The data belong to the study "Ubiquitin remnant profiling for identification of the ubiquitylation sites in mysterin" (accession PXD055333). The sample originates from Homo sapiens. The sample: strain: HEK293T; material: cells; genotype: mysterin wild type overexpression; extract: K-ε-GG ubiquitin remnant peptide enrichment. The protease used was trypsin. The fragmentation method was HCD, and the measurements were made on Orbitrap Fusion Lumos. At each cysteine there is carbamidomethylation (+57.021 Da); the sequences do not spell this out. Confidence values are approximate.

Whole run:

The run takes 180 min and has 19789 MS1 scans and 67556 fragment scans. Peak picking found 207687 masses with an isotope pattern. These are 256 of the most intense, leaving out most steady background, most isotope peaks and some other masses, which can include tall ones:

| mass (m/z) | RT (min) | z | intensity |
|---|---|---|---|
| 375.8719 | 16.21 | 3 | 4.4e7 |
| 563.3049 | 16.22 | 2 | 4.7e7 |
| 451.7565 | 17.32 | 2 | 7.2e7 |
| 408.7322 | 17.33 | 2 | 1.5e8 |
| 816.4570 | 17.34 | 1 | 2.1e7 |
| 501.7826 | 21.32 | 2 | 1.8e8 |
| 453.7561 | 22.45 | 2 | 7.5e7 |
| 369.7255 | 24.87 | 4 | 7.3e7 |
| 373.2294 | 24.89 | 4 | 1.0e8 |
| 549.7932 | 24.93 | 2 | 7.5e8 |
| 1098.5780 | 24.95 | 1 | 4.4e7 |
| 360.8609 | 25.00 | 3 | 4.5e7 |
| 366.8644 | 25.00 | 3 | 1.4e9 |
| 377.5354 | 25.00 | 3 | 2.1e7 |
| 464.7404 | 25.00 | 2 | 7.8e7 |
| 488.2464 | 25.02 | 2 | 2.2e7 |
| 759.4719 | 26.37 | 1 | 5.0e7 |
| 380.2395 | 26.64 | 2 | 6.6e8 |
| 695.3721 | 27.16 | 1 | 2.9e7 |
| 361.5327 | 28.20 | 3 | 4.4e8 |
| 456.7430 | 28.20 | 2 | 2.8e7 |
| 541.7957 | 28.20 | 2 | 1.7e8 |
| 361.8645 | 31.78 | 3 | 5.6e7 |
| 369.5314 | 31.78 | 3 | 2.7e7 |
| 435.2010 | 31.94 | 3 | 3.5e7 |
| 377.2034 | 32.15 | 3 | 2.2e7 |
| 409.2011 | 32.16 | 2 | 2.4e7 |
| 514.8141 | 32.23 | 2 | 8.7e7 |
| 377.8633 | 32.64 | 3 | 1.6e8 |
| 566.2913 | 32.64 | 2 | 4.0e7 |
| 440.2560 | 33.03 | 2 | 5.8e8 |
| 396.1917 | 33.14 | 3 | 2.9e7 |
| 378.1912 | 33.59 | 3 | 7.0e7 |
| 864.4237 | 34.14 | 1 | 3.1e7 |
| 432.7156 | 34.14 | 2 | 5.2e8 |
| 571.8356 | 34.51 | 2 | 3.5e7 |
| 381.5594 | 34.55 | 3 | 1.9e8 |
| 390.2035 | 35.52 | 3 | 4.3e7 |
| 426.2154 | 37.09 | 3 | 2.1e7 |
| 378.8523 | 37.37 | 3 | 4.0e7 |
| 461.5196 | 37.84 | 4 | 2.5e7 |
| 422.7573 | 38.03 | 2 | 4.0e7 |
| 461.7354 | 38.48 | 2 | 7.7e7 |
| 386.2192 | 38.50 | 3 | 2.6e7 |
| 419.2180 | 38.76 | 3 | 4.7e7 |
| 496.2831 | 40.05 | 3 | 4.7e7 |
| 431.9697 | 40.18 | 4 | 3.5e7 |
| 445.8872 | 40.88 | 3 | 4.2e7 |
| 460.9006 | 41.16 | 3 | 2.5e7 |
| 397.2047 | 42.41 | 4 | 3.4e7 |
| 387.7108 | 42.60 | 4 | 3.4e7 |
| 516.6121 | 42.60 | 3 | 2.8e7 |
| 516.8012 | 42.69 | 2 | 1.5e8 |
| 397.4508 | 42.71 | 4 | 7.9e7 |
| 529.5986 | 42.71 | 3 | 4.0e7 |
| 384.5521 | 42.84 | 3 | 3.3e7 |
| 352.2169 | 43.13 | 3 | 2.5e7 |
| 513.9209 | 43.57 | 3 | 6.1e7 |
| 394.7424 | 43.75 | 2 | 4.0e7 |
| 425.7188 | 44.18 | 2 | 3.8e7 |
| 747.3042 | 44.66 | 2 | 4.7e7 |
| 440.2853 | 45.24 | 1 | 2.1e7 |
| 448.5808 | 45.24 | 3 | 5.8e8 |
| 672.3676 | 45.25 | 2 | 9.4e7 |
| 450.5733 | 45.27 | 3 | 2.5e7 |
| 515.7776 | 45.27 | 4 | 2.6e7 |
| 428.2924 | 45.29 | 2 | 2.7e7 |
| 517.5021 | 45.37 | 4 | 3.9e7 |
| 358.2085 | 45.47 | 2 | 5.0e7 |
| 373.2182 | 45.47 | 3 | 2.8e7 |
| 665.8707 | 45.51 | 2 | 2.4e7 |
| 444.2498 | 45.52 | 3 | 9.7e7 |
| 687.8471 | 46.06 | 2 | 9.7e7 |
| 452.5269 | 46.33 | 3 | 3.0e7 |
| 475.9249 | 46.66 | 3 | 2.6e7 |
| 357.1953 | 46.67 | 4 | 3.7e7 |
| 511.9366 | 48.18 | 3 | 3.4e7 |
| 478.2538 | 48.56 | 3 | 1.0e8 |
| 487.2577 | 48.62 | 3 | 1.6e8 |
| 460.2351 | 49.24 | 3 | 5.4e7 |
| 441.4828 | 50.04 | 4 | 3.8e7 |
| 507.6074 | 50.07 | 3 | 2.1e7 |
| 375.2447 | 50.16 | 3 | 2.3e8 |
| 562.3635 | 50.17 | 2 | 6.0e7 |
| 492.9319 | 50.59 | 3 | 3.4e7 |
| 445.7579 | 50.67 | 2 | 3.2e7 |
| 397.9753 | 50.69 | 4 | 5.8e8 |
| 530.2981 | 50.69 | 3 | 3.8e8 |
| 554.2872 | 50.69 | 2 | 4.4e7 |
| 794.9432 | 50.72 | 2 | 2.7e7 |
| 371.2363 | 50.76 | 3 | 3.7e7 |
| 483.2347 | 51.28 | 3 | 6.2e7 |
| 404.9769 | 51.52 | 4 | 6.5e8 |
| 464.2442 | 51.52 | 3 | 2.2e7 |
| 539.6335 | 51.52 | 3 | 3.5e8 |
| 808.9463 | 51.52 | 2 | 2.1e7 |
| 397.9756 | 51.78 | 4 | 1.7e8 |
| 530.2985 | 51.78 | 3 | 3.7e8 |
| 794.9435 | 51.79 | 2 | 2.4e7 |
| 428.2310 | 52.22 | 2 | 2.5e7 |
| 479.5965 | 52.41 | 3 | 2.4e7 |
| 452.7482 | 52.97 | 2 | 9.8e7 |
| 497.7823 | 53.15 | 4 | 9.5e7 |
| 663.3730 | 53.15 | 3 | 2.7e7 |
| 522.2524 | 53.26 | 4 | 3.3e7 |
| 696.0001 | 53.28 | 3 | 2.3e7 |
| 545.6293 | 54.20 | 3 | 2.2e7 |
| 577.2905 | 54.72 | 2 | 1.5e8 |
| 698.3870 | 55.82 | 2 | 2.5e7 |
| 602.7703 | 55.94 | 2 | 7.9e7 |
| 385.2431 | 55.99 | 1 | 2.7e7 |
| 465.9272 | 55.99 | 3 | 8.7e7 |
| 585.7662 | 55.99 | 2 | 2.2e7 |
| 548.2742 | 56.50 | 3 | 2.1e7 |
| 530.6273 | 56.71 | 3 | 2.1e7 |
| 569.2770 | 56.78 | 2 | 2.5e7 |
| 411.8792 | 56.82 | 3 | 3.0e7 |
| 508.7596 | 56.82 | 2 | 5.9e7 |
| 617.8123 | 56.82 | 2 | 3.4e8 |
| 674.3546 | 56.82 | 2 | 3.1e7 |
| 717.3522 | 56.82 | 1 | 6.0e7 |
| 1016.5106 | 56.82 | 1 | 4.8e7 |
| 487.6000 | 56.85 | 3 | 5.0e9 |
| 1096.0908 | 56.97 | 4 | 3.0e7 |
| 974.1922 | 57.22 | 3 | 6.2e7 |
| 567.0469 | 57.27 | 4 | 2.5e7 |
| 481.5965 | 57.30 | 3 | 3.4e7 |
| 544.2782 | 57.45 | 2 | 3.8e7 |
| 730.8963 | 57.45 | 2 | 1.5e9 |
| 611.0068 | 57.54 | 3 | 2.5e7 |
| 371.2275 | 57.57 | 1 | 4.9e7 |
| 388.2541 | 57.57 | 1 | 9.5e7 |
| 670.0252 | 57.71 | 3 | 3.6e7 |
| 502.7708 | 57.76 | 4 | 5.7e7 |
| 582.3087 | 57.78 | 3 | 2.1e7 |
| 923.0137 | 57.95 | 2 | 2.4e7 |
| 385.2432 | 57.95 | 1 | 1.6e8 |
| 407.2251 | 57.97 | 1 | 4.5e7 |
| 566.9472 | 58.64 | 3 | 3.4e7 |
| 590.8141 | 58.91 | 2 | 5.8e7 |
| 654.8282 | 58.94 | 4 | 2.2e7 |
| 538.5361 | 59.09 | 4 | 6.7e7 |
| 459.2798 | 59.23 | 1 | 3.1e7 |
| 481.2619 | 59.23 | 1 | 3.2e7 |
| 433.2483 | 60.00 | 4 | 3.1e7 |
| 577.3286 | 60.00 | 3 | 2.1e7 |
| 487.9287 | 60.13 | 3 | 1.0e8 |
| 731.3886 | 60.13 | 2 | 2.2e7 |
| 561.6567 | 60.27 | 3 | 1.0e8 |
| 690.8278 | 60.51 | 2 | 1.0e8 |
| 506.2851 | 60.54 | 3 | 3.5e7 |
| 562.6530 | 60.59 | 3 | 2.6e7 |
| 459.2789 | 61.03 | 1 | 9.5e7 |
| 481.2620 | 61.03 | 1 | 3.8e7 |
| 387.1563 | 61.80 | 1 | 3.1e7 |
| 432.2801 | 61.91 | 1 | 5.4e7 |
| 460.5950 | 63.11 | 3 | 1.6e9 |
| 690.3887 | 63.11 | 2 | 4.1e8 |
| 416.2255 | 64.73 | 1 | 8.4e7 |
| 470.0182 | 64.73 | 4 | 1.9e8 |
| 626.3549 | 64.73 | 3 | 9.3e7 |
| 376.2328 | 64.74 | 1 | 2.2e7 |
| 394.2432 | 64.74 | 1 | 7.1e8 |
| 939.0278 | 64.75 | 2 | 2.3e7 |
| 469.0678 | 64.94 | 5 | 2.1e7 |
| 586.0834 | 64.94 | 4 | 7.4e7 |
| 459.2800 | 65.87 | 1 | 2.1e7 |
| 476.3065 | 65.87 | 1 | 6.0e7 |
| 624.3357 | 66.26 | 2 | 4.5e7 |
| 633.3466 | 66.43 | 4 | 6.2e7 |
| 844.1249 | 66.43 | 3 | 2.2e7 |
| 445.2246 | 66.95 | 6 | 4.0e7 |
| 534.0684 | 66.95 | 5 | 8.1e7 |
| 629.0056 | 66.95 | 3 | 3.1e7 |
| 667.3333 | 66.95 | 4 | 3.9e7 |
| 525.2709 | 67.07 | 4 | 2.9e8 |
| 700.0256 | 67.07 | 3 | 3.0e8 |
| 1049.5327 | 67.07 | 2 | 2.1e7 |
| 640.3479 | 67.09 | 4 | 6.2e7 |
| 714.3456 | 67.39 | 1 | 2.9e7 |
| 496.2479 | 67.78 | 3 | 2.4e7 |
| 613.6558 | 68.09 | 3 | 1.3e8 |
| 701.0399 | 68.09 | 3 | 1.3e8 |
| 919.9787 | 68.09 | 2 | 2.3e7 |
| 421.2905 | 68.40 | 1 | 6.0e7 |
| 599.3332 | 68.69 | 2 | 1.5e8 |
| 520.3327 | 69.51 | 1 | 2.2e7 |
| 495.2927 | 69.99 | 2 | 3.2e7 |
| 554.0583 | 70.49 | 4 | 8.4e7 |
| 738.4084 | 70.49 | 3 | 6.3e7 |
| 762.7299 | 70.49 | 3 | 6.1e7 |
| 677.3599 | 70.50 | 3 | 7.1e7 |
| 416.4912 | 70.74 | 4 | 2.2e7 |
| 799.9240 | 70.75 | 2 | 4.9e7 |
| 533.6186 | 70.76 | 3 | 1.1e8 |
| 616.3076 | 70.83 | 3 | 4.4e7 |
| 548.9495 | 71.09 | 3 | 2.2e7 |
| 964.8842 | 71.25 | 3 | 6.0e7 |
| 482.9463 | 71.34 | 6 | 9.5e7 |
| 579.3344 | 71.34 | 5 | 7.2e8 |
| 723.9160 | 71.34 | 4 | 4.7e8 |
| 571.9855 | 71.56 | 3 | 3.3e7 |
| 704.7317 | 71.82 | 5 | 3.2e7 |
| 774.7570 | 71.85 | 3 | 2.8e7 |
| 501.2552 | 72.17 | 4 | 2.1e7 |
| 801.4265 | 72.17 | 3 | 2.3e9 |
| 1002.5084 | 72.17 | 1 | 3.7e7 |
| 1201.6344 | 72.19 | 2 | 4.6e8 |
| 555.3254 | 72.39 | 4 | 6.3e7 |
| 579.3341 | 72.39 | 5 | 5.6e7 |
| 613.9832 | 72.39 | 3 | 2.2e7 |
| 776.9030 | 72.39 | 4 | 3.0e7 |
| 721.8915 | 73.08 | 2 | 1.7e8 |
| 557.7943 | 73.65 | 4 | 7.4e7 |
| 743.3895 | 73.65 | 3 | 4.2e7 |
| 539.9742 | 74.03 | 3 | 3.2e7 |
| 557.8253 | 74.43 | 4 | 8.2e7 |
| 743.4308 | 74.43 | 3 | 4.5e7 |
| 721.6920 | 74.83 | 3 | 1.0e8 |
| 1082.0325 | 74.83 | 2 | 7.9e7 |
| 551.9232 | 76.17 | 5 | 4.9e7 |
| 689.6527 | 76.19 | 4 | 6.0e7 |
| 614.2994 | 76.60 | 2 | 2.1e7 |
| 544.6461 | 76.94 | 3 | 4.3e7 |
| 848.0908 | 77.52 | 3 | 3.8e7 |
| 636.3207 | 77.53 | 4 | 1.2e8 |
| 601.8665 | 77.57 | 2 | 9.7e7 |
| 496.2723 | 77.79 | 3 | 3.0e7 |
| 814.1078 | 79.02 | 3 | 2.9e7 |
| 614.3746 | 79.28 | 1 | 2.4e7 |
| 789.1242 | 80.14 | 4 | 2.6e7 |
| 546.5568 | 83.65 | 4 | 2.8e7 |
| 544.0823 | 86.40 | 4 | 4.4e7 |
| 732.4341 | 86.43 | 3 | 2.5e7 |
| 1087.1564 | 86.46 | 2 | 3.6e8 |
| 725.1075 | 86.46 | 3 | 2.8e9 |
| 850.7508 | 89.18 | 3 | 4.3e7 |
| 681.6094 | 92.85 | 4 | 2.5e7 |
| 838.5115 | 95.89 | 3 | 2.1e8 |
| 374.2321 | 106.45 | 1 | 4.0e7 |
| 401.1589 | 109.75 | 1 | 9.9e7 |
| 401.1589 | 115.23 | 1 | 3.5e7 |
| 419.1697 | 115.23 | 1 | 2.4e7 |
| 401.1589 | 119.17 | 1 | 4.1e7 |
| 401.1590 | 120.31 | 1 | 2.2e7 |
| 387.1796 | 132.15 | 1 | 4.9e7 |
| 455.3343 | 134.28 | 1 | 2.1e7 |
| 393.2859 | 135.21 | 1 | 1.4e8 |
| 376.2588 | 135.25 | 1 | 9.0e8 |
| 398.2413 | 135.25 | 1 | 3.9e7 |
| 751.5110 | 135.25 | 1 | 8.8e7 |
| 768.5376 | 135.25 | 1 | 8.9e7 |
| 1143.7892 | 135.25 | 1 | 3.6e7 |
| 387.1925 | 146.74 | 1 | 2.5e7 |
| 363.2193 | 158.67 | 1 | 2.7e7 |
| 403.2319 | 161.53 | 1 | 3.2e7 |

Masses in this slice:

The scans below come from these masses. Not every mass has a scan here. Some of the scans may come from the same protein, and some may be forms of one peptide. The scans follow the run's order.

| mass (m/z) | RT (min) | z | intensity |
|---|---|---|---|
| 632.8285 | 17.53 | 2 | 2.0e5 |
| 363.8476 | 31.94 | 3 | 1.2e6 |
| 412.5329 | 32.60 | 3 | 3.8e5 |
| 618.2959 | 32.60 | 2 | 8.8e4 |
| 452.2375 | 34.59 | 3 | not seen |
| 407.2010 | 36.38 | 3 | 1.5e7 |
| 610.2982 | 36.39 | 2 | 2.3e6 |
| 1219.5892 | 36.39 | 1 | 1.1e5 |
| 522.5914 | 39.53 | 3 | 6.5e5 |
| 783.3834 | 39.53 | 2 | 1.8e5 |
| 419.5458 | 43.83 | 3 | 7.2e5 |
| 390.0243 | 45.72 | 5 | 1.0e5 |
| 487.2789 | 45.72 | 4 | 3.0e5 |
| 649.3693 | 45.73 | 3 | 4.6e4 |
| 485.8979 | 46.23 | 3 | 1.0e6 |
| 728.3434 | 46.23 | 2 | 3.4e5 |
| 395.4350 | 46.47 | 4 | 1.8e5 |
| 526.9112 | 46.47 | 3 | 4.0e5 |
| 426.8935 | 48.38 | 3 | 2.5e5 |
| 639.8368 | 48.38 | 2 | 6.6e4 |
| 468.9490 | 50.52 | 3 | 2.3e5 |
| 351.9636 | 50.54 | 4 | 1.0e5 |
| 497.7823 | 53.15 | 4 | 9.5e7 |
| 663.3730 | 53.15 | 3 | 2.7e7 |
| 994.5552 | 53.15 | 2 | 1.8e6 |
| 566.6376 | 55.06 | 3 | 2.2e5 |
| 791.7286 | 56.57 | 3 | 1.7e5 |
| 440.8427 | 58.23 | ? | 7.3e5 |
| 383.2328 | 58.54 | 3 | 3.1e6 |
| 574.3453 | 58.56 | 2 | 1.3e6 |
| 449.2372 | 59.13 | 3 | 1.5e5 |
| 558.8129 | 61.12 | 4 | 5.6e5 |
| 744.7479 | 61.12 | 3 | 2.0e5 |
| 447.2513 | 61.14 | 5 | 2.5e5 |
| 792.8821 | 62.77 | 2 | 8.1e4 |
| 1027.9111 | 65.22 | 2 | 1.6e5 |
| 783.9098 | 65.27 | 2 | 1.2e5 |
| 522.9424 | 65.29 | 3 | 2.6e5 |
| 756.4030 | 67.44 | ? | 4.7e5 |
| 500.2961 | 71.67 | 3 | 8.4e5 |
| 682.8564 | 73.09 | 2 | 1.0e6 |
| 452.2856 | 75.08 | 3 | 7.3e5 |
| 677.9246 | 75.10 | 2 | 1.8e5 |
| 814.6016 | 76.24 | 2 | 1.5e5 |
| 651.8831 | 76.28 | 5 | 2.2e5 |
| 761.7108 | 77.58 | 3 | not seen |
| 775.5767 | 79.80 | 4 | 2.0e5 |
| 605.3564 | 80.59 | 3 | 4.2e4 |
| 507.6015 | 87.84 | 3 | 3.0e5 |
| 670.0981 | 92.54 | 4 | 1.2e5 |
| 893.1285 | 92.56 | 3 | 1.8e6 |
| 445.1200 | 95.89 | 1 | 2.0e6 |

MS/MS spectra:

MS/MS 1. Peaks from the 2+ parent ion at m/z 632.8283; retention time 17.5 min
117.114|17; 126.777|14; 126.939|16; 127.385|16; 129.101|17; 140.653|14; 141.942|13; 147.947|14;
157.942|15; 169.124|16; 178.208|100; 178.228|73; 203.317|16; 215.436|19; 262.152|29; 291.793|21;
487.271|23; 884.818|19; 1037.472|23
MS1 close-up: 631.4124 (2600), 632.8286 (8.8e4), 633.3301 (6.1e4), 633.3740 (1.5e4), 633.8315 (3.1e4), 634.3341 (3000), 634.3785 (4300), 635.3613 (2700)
Leading candidate: KVESTK[+114.0429]TDSR
Confidence: 0.55
Interpreted peaks:
- y2, 262.152
- y8, 1037.472

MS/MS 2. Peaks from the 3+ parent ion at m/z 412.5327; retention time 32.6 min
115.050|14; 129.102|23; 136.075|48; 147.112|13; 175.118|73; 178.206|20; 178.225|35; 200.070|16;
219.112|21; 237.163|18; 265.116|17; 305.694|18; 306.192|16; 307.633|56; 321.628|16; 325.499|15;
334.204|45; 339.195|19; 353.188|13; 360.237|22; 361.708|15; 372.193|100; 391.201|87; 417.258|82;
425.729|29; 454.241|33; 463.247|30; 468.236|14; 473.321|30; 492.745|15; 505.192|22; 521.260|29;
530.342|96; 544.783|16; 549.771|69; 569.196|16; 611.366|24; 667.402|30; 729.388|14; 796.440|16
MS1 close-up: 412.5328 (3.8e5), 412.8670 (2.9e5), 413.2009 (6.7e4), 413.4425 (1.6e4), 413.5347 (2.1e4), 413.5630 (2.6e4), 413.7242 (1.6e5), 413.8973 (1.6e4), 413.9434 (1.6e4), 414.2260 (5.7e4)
Leading candidate: M[+15.9949]YEEHLK[+114.0429]R
Confidence: 0.99
Interpreted peaks:
- y1, 175.118
- y2, 417.258
- y3, 530.342
- y4, 667.402
- y4^2, 334.204
- y5, 796.440
- y6^2, 463.247
- y7^2, 544.783
- b4, 569.196
- y6-H2O^2, 454.241
- b4-CH4SO, 505.192
- precursor-CH4SO^3, 391.201
- Y immonium, 136.075

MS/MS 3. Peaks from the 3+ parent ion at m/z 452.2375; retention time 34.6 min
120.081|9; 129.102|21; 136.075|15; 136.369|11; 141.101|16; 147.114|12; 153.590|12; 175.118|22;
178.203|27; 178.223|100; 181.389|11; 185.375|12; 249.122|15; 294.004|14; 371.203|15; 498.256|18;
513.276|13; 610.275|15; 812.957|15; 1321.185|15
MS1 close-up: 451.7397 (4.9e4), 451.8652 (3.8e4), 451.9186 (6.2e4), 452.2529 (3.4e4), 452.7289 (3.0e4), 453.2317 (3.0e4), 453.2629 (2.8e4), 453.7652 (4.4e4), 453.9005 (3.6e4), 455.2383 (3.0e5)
Leading candidate: not identified

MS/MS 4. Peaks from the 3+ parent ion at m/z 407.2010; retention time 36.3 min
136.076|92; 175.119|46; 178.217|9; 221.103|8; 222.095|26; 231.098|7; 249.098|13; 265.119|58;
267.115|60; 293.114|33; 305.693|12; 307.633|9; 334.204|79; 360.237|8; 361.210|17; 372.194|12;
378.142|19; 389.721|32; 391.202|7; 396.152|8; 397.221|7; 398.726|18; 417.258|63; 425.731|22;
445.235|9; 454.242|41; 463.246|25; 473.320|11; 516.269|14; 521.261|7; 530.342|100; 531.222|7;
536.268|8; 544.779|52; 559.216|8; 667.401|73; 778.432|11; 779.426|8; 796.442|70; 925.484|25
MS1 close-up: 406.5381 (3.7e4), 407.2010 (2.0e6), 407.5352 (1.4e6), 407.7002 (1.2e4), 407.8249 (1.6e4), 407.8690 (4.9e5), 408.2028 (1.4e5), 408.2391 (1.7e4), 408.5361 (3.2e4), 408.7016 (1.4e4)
Against scan 2, this peptide measures about 16.00 Da lighter. Recurring here: scan 2's y1, y2, y3, y4, y4^2, y5, y6^2 and y7^2.
Leading candidate: MYEEHLK[+114.0429]R
Confidence: 0.99
Interpreted peaks:
- y1, 175.119
- y2, 417.258
- y3, 530.342
- y4, 667.401
- y4^2, 334.204
- y5, 796.442
- y5^2, 398.726
- y6, 925.484
- y6^2, 463.246
- y7^2, 544.779
- y5-H2O, 778.432
- y5-H2O^2, 389.721
- y6-H2O^2, 454.242
- y7-NH3^2, 536.268
- a2, 267.115
- internal YE-CO, 265.119
- internal YE, 293.114
- internal EEH-H2O, 378.142
- internal EEH, 396.152
- internal YEEH, 559.216
- Y immonium, 136.076

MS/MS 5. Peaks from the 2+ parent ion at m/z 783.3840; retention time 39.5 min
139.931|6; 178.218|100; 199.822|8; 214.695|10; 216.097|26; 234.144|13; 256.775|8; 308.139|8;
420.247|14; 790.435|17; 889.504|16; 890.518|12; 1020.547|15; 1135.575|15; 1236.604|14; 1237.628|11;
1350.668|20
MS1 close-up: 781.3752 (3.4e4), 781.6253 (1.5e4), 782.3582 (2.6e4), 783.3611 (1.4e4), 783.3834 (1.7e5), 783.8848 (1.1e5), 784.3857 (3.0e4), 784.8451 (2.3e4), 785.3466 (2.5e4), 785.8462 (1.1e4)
Leading candidate: SQNTDMVQK[+114.0429]SVSK
Confidence: 0.99
Interpreted peaks:
- y2, 234.144
- y4, 420.247
- y6, 790.435
- y7, 889.504
- y8, 1020.547
- y9, 1135.575
- y10, 1236.604
- y11, 1350.668
- b2, 216.097

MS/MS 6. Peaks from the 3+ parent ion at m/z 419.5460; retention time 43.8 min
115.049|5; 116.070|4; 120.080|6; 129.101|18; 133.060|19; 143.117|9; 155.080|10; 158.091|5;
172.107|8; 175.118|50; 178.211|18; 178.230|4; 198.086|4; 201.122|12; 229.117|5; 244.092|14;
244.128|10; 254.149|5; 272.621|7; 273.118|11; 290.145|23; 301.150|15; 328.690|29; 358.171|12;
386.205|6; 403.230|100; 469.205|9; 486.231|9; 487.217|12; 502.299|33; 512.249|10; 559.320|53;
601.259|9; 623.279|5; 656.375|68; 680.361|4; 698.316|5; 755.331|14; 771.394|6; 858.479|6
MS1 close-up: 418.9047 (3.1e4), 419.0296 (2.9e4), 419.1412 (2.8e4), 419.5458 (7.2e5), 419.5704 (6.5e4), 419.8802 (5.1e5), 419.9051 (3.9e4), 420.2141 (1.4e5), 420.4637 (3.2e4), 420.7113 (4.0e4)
Leading candidate: no reliable match

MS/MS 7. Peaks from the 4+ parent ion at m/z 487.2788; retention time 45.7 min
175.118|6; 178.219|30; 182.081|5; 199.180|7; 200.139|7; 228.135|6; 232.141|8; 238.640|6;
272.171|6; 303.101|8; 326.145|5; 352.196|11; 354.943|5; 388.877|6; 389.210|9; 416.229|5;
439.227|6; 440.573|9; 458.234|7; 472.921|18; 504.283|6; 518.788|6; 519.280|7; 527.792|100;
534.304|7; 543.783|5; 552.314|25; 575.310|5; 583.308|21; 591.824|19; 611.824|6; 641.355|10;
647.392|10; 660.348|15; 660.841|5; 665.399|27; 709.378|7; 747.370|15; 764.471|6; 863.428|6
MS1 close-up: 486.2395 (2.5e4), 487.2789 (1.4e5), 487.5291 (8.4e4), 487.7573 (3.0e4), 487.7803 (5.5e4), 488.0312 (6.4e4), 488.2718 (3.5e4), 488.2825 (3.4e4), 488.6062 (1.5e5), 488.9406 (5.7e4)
Leading candidate: SHTILLVQPTK[+114.0429]RPEGR
Confidence: 0.99
Interpreted peaks:
- y1, 175.118
- y2, 232.141
- y4, 458.234
- y8^2, 527.792
- y8^3, 352.196
- y9^2, 591.824
- y10^2, 641.355
- b3, 326.145
- b4, 439.227
- b5, 552.314
- b6, 665.399
- b7, 764.471
- y8-H2O^2, 518.788
- y8-NH3^2, 519.280
- y9-NH3^2, 583.308
- b5-H2O, 534.304
- b6-H2O, 647.392
- internal VQ-CO, 200.139
- internal VQ, 228.135

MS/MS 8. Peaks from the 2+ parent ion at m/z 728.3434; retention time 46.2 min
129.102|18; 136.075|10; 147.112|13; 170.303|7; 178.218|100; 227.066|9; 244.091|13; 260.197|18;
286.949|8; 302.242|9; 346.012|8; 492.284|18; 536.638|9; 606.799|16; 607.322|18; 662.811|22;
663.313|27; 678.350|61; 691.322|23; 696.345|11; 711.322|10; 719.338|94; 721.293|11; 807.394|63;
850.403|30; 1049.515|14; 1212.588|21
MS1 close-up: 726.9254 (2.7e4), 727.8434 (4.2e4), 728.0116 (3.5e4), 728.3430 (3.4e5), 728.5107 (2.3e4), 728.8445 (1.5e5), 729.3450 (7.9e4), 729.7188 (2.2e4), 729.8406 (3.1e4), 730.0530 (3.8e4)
Leading candidate: QDYK[+114.0429]EGEMTLK
Confidence: 0.99
Interpreted peaks:
- y1, 147.112
- y2, 260.197
- y4, 492.284
- y6, 678.350
- y7, 807.394
- y8, 1049.515
- y9, 1212.588
- y9^2, 606.799
- b2, 244.091
- y1-H2O, 129.102
- b2-NH3, 227.066
- precursor-H2O^2, 719.338
- Y immonium, 136.075

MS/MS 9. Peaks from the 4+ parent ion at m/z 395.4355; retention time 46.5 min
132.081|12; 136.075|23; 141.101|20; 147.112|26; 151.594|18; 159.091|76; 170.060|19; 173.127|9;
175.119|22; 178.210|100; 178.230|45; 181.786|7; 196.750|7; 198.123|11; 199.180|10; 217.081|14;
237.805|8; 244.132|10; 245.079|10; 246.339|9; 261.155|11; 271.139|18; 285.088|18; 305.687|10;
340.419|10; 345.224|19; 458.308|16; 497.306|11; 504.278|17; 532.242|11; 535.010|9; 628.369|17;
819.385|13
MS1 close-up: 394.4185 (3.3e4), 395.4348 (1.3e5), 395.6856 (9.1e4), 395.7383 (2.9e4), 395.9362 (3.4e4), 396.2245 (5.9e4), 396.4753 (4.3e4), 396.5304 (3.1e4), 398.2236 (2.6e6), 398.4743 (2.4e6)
Leading candidate: SK[+114.0429]WDEEWDKNK
Confidence: 0.98
Interpreted peaks:
- y1, 147.112
- y2, 261.155
- y4, 504.278
- y6, 819.385
- y8^2, 532.242
- y2-NH3, 244.132
- W immonium, 159.091

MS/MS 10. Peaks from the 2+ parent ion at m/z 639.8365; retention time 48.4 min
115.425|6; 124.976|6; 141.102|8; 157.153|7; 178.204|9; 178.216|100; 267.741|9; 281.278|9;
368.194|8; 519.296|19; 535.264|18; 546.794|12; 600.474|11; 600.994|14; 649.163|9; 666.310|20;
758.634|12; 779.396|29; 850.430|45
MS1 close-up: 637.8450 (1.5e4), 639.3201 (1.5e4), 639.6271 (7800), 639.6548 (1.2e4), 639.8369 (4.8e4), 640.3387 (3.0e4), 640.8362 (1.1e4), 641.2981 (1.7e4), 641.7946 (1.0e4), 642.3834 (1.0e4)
Leading candidate: VSK[+114.0429]ALMASMAR
Confidence: 0.99
Interpreted peaks:
- y5, 535.264
- y6, 666.310
- y7, 779.396
- y8, 850.430
- y9^2, 546.794

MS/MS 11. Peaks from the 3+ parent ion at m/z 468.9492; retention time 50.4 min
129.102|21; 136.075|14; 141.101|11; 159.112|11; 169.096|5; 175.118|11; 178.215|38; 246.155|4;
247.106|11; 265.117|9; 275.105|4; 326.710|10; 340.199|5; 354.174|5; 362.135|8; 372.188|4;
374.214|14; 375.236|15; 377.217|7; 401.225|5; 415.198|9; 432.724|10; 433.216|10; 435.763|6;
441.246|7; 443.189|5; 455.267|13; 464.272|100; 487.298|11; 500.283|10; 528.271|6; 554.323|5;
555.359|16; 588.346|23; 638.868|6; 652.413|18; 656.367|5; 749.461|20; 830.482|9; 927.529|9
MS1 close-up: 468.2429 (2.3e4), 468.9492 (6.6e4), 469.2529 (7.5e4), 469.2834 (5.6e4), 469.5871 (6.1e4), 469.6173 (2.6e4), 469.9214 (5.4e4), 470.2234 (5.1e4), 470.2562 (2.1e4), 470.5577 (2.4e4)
Leading candidate: KGGDGIKPPPIIGR
Confidence: 0.99
Interpreted peaks:
- y1, 175.118
- y5, 555.359
- y6, 652.413
- y6^2, 326.710
- y7, 749.461
- y7^2, 375.236
- y13^2, 638.868
- b5, 415.198
- b6, 528.271
- b7, 656.367
- b8^2, 377.217
- b2-NH3, 169.096
- a6, 500.283

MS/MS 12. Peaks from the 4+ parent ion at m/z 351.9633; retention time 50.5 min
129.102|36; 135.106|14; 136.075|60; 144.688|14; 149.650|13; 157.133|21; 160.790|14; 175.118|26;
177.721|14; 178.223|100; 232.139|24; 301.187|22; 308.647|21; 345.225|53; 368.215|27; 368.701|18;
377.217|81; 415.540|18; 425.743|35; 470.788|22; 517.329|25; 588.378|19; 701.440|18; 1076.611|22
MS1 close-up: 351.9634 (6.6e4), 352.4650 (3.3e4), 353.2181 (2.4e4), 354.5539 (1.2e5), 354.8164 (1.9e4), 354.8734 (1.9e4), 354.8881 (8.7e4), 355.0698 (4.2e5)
Leading candidate: KGGDGIKPPPIIGR
Confidence: 0.90
Interpreted peaks:
- y1, 175.118
- y2, 232.139
- y3, 345.225
- b8^2, 377.217
- b9^2, 425.743
- b8-H2O^2, 368.215
- b8-NH3^2, 368.701

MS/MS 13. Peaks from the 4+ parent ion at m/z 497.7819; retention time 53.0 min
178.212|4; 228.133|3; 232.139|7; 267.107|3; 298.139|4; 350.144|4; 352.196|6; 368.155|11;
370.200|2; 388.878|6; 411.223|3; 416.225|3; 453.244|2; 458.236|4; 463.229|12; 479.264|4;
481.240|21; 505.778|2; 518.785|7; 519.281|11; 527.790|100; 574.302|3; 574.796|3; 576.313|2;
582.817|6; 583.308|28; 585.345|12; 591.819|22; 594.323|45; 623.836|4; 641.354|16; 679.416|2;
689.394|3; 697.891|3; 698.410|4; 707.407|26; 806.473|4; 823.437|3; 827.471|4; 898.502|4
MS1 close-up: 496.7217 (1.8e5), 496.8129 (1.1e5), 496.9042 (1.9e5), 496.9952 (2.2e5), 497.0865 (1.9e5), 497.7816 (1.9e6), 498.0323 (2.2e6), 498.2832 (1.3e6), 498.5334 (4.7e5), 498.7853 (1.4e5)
Relative to scan 7, the neutral mass is about 42.01 Da heavier. Recurring here: that scan's y2, y4, y8^2, y8^3, y9^2 and y10^2. Shifted by that mass: that scan's b3 to 368.155, b4 to 481.240, b5 to 594.323, b6 to 707.407, b7 to 806.473.
Leading candidate: [+42.0106]-SHTILLVQPTK[+114.0429]RPEGR
Confidence: 0.99
Interpreted peaks:
- y2, 232.139
- y4, 458.236
- y7^2, 479.264
- y8^2, 527.790
- y8^3, 352.196
- y9^2, 591.819
- y10^2, 641.354
- y11^2, 697.891
- b2, 267.107
- b3, 368.155
- b4, 481.240
- b5, 594.323
- b6, 707.407
- b7, 806.473
- y8-H2O^2, 518.785
- y8-NH3^2, 519.281
- y9-H2O^2, 582.817
- y9-NH3^2, 583.308
- b3-H2O, 350.144
- b4-H2O, 463.229
- b5-H2O, 576.313
- b6-H2O, 689.394
- a4, 453.244
- a6, 679.416
- internal VQ, 228.133
- internal PTK[+114.0429]RPE, 823.437

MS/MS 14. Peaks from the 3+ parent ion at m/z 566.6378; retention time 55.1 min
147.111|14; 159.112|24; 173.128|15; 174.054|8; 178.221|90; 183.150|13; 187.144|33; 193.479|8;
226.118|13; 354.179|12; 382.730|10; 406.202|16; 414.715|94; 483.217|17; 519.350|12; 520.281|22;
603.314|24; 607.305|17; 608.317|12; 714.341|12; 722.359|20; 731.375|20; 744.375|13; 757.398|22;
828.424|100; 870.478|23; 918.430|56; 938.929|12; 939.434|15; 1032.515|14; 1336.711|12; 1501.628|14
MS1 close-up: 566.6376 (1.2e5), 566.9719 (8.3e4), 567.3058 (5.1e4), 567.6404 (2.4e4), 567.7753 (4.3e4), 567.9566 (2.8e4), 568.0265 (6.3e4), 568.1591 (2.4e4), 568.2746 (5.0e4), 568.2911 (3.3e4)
Leading candidate: WK[+114.0429]QLSLPQQEAQK
Confidence: 0.90
Interpreted peaks:
- y1, 147.111
- y5, 603.314
- y6, 731.375
- y7, 828.424
- y7^2, 414.715
- b5, 757.398
- b6, 870.478
- y6-NH3, 714.341
- y7-NH3^2, 406.202
- internal PQ, 226.118
- internal PQQ, 354.179

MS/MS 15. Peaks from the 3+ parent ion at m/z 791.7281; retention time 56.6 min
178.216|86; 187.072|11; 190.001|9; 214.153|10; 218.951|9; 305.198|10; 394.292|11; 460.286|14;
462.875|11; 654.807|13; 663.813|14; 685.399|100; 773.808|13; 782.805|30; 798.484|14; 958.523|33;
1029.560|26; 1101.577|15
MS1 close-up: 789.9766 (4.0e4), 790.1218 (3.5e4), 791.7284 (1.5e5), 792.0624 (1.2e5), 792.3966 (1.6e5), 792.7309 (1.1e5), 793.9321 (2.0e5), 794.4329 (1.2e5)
Leading candidate: QLGEVTEQTEGTAACIPQK[+114.0429]AK
Confidence: 0.85
Interpreted peaks:
- y3, 460.286
- y5, 685.399
- y6, 798.484
- y7, 958.523
- y8, 1029.560
- a2, 214.153
- internal GE, 187.072

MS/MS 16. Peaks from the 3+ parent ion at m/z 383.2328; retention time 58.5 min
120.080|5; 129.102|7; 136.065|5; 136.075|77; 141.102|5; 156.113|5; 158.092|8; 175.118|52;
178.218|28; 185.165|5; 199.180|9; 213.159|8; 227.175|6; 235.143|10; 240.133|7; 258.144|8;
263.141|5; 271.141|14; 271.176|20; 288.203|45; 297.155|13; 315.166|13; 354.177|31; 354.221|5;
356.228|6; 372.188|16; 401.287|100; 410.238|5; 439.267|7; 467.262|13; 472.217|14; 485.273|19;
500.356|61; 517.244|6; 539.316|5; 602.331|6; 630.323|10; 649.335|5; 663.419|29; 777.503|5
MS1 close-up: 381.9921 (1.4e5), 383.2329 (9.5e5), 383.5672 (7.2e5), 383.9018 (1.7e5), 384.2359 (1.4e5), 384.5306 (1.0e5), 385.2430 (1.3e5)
Leading candidate: EK[+114.0429]IYVLLR
Confidence: 0.99
Interpreted peaks:
- y1, 175.118
- y2, 288.203
- y3, 401.287
- y4, 500.356
- y5, 663.419
- b2, 372.188
- b3, 485.273
- y1-NH3, 158.092
- y2-NH3, 271.176
- b2-H2O, 354.177
- b3-H2O, 467.262
- b4-H2O, 630.323
- internal VL-CO, 185.165
- internal LL-CO, 199.180
- internal VL, 213.159
- internal LL, 227.175
- internal YV-CO, 235.143
- internal YV, 263.141
- internal K[+114.0429]I, 356.228
- Y immonium, 136.075

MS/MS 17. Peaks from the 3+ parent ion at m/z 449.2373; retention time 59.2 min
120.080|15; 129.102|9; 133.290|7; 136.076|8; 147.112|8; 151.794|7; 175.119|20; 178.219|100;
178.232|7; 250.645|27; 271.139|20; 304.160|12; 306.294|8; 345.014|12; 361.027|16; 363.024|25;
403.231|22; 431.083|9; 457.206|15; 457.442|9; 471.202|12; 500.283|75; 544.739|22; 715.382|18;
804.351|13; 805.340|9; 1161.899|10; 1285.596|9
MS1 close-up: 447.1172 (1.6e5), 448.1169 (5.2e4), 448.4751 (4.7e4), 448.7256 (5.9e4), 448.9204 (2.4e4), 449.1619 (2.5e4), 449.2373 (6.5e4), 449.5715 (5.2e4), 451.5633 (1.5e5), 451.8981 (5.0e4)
Leading candidate: IK[+114.0429]MIDMPVER
Confidence: 0.99
Interpreted peaks:
- y1, 175.119
- y2, 304.160
- y3, 403.231
- y4, 500.283
- y4^2, 250.645
- b5, 715.382

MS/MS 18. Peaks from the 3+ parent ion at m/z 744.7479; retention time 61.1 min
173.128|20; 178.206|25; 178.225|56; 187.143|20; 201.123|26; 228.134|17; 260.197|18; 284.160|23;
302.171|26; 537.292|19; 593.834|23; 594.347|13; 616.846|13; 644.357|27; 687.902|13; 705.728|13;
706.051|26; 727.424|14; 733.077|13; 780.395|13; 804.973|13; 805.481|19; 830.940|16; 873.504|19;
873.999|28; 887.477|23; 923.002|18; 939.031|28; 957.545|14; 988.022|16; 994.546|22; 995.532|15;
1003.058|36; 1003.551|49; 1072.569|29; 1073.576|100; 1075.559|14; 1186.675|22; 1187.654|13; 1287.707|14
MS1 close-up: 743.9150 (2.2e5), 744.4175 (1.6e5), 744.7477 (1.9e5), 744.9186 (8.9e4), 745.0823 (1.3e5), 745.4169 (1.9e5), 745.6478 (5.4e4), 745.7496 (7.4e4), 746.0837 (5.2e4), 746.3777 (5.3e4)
Leading candidate: VQQMHRPK[+114.0429]LIGEELAQLK
Confidence: 0.98
Interpreted peaks:
- y2, 260.197
- y8, 887.477
- y13^2, 804.973
- y14^2, 873.504
- y15^2, 939.031
- y16^2, 1003.058
- b2, 228.134
- b6, 780.395
- b9^2, 616.846
- b13^2, 830.940
- b15^2, 923.002
- y16-NH3^2, 994.546
- y13^2+i, 805.481
- y14^2+i, 873.999
- y16^2+i, 1003.551

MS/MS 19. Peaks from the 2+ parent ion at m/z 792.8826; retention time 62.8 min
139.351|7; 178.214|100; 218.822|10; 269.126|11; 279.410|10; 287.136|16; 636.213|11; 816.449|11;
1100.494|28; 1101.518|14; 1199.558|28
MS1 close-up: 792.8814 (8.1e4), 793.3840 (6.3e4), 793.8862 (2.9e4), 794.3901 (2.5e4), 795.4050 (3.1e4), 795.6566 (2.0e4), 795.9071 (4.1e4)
Leading candidate: ATNVVMNYSEIESK
Confidence: 0.60
Interpreted peaks:
- y9, 1100.494
- y10, 1199.558
- b3, 287.136
- b3-H2O, 269.126

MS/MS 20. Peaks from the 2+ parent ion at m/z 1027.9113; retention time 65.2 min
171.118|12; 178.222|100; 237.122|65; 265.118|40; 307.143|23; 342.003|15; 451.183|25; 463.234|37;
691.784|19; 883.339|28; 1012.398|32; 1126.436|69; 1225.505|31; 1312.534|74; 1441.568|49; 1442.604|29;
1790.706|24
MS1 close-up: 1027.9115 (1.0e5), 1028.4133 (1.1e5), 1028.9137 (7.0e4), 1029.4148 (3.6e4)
Leading candidate: TYADYESVNECMEGVCK
Confidence: 0.99
Interpreted peaks:
- y2, 307.143
- y4, 463.234
- y7, 883.339
- y8, 1012.398
- y9, 1126.436
- y10, 1225.505
- y11, 1312.534
- y12, 1441.568
- y15, 1790.706
- b2, 265.118
- b4, 451.183
- a2, 237.122

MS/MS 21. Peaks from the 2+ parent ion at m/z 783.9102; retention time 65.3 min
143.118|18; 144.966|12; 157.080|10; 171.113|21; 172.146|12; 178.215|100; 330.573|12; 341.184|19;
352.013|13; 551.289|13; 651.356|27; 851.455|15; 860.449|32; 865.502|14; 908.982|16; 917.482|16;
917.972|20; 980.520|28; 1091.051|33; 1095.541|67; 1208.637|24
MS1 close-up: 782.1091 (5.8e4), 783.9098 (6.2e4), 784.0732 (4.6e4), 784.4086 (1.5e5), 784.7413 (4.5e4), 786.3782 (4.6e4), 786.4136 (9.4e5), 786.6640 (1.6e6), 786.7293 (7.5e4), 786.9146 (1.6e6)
Leading candidate: IGSTIDDTISK[+114.0429]FR
Confidence: 0.99
Interpreted peaks:
- y4, 651.356
- y6, 865.502
- y7, 980.520
- y8, 1095.541
- y9, 1208.637
- b2, 171.113
- b4-H2O, 341.184
- a2, 143.118

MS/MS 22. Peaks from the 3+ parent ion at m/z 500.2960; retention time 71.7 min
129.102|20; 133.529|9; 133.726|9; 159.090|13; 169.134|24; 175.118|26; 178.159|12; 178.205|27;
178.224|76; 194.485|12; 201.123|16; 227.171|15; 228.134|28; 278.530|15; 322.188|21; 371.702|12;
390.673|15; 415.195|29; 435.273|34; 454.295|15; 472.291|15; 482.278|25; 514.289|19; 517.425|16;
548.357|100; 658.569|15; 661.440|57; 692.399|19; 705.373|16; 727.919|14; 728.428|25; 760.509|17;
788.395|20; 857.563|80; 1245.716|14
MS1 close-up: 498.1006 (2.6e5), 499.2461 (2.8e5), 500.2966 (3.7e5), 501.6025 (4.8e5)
Leading candidate: VQDGK[+114.0429]PVILLFR
Confidence: 0.99
Interpreted peaks:
- y1, 175.118
- y2, 322.188
- y3, 435.273
- y4, 548.357
- y5, 661.440
- y6, 760.509
- y7, 857.563
- b2, 228.134
- internal DGK[+114.0429], 415.195

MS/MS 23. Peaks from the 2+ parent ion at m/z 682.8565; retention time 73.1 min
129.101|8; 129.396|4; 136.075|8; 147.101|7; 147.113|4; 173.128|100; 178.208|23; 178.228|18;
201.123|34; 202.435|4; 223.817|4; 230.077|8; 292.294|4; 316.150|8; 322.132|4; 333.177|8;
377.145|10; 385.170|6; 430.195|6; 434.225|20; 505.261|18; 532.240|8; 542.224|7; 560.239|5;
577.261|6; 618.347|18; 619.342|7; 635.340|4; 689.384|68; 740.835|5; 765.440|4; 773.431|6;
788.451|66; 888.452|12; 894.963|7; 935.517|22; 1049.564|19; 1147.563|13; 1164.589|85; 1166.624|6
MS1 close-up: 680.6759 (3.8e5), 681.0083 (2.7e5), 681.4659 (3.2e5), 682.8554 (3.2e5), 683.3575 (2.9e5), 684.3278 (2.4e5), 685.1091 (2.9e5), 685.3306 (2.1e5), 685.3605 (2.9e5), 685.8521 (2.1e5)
Leading candidate: TVDNFVALATGEK
Confidence: 0.99
Interpreted peaks:
- y1, 147.113
- y3, 333.177
- y4, 434.225
- y5, 505.261
- y6, 618.347
- y7, 689.384
- y8, 788.451
- y9, 935.517
- y10, 1049.564
- y11, 1164.589
- b2, 201.123
- b3, 316.150
- b4, 430.195
- b5, 577.261
- y1-H2O, 129.101
- y11-NH3, 1147.563
- b5-NH3, 560.239
- a2, 173.128
- internal DN, 230.077
- internal DNF, 377.145

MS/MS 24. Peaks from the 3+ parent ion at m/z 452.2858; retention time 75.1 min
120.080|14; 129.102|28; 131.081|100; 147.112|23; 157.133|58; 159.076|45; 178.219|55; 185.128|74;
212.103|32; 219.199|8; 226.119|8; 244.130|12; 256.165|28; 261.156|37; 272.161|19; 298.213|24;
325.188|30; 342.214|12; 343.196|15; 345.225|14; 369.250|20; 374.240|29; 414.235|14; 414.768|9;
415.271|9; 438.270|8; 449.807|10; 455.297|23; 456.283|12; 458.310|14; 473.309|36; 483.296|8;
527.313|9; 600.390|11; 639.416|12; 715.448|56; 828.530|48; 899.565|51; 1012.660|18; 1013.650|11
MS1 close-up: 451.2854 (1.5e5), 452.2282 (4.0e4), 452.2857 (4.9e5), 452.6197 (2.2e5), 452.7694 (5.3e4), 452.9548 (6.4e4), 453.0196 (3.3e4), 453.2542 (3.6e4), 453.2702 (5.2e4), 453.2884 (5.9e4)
Leading candidate: SALALAIK[+114.0429]VLNK
Confidence: 0.99
Interpreted peaks:
- y1, 147.112
- y2, 261.156
- y2^2, 131.081
- y3, 374.240
- y4, 473.309
- y5, 715.448
- y6, 828.530
- y6^2, 414.768
- y7, 899.565
- y8, 1012.660
- b2, 159.076
- b3, 272.161
- b4, 343.196
- b5, 456.283
- b6, 527.313
- y1-H2O, 129.102
- y2-NH3, 244.130
- y4-H2O, 455.297
- b4-H2O, 325.188
- b5-H2O, 438.270
- internal AL-CO, 157.133
- internal AL, 185.128
- internal ALA, 256.165
- internal LAL, 298.213
- internal K[+114.0429]V, 342.214
- internal ALAL, 369.250
- y6^2+i, 415.271

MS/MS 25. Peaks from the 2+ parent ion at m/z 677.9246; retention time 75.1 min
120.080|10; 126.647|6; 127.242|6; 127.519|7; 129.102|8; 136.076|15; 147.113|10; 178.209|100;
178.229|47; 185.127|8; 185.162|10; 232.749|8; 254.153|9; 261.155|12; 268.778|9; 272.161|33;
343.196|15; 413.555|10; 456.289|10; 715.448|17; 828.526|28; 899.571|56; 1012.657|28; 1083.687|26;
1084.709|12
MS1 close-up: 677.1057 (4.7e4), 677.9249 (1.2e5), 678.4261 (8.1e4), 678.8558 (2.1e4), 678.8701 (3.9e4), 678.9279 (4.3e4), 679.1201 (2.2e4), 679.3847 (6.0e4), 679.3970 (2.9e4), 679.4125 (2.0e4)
The same neutral mass as scan 24, at another charge and at about the same time. Recurring here: that scan's b4, b5, y1, y2, y5, y6, y7 and y8.
Leading candidate: SALALAIK[+114.0429]VLNK
Confidence: 0.99
Interpreted peaks:
- y1, 147.113
- y2, 261.155
- y5, 715.448
- y6, 828.526
- y7, 899.571
- y8, 1012.657
- y9, 1083.687
- b3, 272.161
- b4, 343.196
- b5, 456.289
- y1-H2O, 129.102
- b3-H2O, 254.153
- internal AL, 185.127

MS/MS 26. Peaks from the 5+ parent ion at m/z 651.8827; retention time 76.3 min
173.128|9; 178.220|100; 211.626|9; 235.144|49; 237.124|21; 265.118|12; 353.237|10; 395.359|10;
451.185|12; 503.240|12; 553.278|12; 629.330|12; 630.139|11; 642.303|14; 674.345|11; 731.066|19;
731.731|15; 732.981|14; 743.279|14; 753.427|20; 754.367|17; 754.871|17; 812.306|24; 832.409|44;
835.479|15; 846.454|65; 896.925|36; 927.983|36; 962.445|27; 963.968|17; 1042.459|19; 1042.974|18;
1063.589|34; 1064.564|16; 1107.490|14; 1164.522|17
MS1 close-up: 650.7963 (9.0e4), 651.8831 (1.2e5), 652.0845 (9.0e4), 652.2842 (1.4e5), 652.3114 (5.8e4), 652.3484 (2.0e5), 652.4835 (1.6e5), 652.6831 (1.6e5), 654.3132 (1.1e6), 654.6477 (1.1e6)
Leading candidate: TYADYESVNECMEGVCK[+114.0429]MYEEHLKR
Confidence: 0.75
Other candidates: TYADYESVNECMEGVCKMYEEHLK[+114.0429]R, probability 0.15
Same sequence; the site is what is uncertain.
Interpreted peaks for the first candidate:
- y8^2, 553.278
- y9^2, 674.345
- y10^2, 754.367
- y10^3, 503.240
- y12^2, 832.409
- y13^2, 896.925
- y14^2, 962.445
- y15^2, 1042.459
- b2, 265.118
- b4, 451.185
- b6, 743.279
- b7-H2O, 812.306
- a2, 237.124
- y10^2+i, 754.871

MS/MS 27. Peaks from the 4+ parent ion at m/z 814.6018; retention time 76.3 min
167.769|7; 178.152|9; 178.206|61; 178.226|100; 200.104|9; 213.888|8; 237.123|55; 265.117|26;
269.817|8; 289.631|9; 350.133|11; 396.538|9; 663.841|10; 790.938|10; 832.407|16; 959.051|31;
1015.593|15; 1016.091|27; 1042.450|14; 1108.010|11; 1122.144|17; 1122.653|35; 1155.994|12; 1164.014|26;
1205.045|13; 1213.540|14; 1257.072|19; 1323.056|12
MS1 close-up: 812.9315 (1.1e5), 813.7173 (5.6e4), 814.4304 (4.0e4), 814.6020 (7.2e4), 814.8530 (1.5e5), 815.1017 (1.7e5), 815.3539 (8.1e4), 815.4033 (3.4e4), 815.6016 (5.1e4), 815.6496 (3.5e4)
Leading candidate: TYADYESVNECMEGVCKMYEEHLK[+114.0429]R
Confidence: 0.55
Other candidates: TYADYESVNECMEGVCK[+114.0429]MYEEHLKR, probability 0.35
Same sequence; the site is what is uncertain.
Interpreted peaks for the first candidate:
- y12^2, 832.407
- y15^2, 1042.450
- y17^2, 1164.014
- y18^2, 1213.540
- y19^2, 1257.072
- b2, 265.117
- y18-NH3^2, 1205.045
- a2, 237.123
- internal YAD, 350.133

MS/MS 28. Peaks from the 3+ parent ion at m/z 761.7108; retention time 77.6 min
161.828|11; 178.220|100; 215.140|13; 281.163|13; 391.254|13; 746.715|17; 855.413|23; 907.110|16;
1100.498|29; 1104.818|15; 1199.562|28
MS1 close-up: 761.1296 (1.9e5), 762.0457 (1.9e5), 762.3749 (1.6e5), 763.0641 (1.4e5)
Leading candidate: ELVDK[+114.0429]ATNVVMNYSEIESK
Confidence: 0.60
Interpreted peaks:
- y7, 855.413
- y9, 1100.498
- y10, 1199.562
- a2, 215.140

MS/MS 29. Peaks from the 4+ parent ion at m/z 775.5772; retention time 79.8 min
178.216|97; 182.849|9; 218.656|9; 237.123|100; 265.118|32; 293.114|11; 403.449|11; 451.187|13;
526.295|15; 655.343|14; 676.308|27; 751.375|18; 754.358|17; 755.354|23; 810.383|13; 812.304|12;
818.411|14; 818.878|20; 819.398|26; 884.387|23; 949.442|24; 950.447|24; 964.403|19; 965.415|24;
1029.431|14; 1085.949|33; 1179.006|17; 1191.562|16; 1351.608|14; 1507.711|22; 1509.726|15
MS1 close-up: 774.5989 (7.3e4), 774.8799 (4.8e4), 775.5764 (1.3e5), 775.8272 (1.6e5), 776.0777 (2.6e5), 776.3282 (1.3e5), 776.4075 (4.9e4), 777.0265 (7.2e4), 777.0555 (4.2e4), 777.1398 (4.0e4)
Against scan 20, the neutral mass is about 1044.47 Da heavier. Recurring here: scan 20's b2 and b4. Moved by the same mass: scan 20's y2 to 1351.608 (y9 here), y4 to 1507.711 (y11 here).
Leading candidate: TYADYESVNECMEGVCK[+114.0429]MYEEHLK
Confidence: 0.99
Interpreted peaks:
- y4, 526.295
- y5, 655.343
- y6, 818.411
- y7, 949.442
- y8, 1191.562
- y9, 1351.608
- y9^2, 676.308
- y11, 1507.711
- y11^2, 754.358
- y12^2, 818.878
- y13^2, 884.387
- y14^2, 964.403
- y16^2, 1085.949
- y18^2, 1179.006
- b2, 265.118
- b4, 451.187
- b7-H2O, 812.304
- a2, 237.123
- internal YE, 293.114
- y7+i, 950.447

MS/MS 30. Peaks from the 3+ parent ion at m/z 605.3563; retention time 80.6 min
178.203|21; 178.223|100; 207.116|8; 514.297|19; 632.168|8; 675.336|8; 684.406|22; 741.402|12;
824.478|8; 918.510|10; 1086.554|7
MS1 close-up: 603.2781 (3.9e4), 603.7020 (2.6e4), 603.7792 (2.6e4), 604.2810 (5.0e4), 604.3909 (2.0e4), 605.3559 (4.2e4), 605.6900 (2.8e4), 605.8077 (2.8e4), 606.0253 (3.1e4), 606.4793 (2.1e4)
Leading candidate: FGTSLK[+114.0429]IGIVGLPNVGK
Confidence: 0.60
Interpreted peaks:
- y5, 514.297
- y7, 684.406
- b8, 918.510

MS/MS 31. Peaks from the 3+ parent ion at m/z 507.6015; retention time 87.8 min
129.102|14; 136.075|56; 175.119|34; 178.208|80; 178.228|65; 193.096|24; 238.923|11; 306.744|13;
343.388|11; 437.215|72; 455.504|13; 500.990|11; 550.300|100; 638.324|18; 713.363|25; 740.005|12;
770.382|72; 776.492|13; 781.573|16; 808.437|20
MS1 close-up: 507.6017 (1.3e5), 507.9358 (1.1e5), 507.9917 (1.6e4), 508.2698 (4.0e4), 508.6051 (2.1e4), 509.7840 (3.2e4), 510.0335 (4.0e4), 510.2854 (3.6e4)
Leading candidate: unknown

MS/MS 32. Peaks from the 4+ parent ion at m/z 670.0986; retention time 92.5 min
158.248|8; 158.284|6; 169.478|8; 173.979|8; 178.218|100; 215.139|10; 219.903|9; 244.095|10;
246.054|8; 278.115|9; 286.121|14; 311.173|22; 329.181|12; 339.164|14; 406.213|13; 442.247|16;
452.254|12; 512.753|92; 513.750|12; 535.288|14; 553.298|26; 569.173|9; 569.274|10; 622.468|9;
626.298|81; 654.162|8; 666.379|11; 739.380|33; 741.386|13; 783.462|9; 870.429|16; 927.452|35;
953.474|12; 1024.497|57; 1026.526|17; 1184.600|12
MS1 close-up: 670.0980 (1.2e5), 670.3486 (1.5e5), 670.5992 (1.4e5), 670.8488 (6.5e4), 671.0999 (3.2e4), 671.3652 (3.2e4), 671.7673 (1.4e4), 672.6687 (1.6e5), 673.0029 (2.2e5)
Leading candidate: EGGLLTLAGAK[+114.0429]AALDGTPGMIGYGMAK
Confidence: 0.90
Interpreted peaks:
- y4, 406.213
- y5, 569.274
- y6, 626.298
- y7, 739.380
- y8, 870.429
- y9, 927.452
- y10, 1024.497
- y10^2, 512.753
- b3, 244.095
- b21^2, 1026.526
- y19-NH3^2, 953.474
- b4-H2O, 339.164
- b5-H2O, 452.254
- b6-H2O, 553.298
- b7-H2O, 666.379
- internal LT, 215.139
- internal GYG, 278.115
- internal PGM, 286.121

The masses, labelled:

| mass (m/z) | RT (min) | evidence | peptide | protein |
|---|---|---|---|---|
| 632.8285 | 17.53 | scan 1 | KVESTK[+114.0429]TDSR (uncertain) | PPIB, if the peptide is right |
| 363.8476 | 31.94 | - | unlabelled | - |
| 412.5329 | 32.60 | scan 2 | M[+15.9949]YEEHLK[+114.0429]R | ERH |
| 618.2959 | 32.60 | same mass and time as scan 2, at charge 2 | M[+15.9949]YEEHLK[+114.0429]R | ERH |
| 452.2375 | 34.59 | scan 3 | unlabelled | - |
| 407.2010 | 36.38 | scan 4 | MYEEHLK[+114.0429]R | ERH |
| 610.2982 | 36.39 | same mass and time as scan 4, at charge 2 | MYEEHLK[+114.0429]R | ERH |
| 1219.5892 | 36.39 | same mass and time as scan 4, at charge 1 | MYEEHLK[+114.0429]R | ERH |
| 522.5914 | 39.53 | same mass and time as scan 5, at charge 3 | SQNTDMVQK[+114.0429]SVSK | CLINT1 |
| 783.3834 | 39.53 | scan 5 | SQNTDMVQK[+114.0429]SVSK | CLINT1 |
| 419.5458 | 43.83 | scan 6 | unlabelled | - |
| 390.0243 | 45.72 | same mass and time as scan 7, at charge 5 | SHTILLVQPTK[+114.0429]RPEGR | ERH |
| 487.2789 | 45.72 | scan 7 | SHTILLVQPTK[+114.0429]RPEGR | ERH |
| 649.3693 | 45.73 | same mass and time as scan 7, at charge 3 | SHTILLVQPTK[+114.0429]RPEGR | ERH |
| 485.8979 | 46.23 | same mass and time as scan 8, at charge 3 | QDYK[+114.0429]EGEMTLK | PSMA4 |
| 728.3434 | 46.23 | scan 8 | QDYK[+114.0429]EGEMTLK | PSMA4 |
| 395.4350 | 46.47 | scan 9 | SK[+114.0429]WDEEWDKNK | CLINT1 |
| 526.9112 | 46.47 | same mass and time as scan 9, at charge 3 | SK[+114.0429]WDEEWDKNK | CLINT1 |
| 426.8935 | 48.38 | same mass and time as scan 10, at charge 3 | VSK[+114.0429]ALMASMAR | MAGED2 |
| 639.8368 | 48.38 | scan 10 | VSK[+114.0429]ALMASMAR | MAGED2 |
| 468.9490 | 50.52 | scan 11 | KGGDGIKPPPIIGR | OLA1 |
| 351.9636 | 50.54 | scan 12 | KGGDGIKPPPIIGR | OLA1 |
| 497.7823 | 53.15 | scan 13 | [+42.0106]-SHTILLVQPTK[+114.0429]RPEGR | ERH |
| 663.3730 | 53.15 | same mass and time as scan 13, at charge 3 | [+42.0106]-SHTILLVQPTK[+114.0429]RPEGR | ERH |
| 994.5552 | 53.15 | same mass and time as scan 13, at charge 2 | [+42.0106]-SHTILLVQPTK[+114.0429]RPEGR | ERH |
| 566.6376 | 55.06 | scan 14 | WK[+114.0429]QLSLPQQEAQK | AP2A1 |
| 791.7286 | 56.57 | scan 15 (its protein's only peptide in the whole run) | QLGEVTEQTEGTAACIPQK[+114.0429]AK | NBR1 (rests on one peptide) |
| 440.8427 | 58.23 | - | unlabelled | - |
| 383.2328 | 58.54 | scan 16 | EK[+114.0429]IYVLLR | ERH |
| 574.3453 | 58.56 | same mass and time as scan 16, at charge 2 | EK[+114.0429]IYVLLR | ERH |
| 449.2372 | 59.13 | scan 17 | IK[+114.0429]MIDMPVER | RNPS1 |
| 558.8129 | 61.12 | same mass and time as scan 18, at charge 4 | VQQMHRPK[+114.0429]LIGEELAQLK | ATXN3 |
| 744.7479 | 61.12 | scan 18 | VQQMHRPK[+114.0429]LIGEELAQLK | ATXN3 |
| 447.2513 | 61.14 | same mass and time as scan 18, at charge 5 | VQQMHRPK[+114.0429]LIGEELAQLK | ATXN3 |
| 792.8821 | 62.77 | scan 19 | ATNVVMNYSEIESK (uncertain) | CLINT1, if the peptide is right |
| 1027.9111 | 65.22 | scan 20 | TYADYESVNECMEGVCK | ERH |
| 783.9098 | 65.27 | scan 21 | IGSTIDDTISK[+114.0429]FR | CLINT1 |
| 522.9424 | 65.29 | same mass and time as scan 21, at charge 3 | IGSTIDDTISK[+114.0429]FR | CLINT1 |
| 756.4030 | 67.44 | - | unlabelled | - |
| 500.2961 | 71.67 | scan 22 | VQDGK[+114.0429]PVILLFR | AAAS |
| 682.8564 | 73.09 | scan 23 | TVDNFVALATGEK | PPIB |
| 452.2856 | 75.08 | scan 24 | SALALAIK[+114.0429]VLNK | PSMA4 |
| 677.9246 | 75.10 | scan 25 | SALALAIK[+114.0429]VLNK | PSMA4 |
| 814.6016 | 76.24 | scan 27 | TYADYESVNECMEGVCKMYEEHLK[+114.0429]R (site uncertain) | ERH |
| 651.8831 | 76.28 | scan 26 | TYADYESVNECMEGVCK[+114.0429]MYEEHLKR (site uncertain) | ERH |
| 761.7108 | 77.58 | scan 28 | ELVDK[+114.0429]ATNVVMNYSEIESK (uncertain) | CLINT1, if the peptide is right |
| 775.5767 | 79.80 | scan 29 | TYADYESVNECMEGVCK[+114.0429]MYEEHLK | ERH |
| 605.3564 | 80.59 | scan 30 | FGTSLK[+114.0429]IGIVGLPNVGK (uncertain) | OLA1, if the peptide is right |
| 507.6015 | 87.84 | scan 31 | unlabelled | - |
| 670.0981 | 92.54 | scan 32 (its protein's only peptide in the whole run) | EGGLLTLAGAK[+114.0429]AALDGTPGMIGYGMAK | QDPR (rests on one peptide) |
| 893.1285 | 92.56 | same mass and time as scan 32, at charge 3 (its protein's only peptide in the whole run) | EGGLLTLAGAK[+114.0429]AALDGTPGMIGYGMAK | QDPR (rests on one peptide) |
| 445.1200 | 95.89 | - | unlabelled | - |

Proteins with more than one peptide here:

- Scans 2, 4, 7, 13, 16, 20, 26, 27 and 29: 6 peptides of Enhancer of rudimentary homolog (ERH, P84090). These scans cover residues 2-42 and 89-96 of its 104 residues.
- Scans 5, 9 and 21: 3 peptides of Clathrin interactor 1 (CLINT1, Q14677). These scans cover residues 182-192, 208-220 and 459-471 of its 625 residues. Scans 19 and 28 may belong here too.
- Scans 8, 24 and 25: 2 peptides of Proteasome subunit alpha type-4 (PSMA4, P25789). These scans cover residues 177-199 of its 261 residues.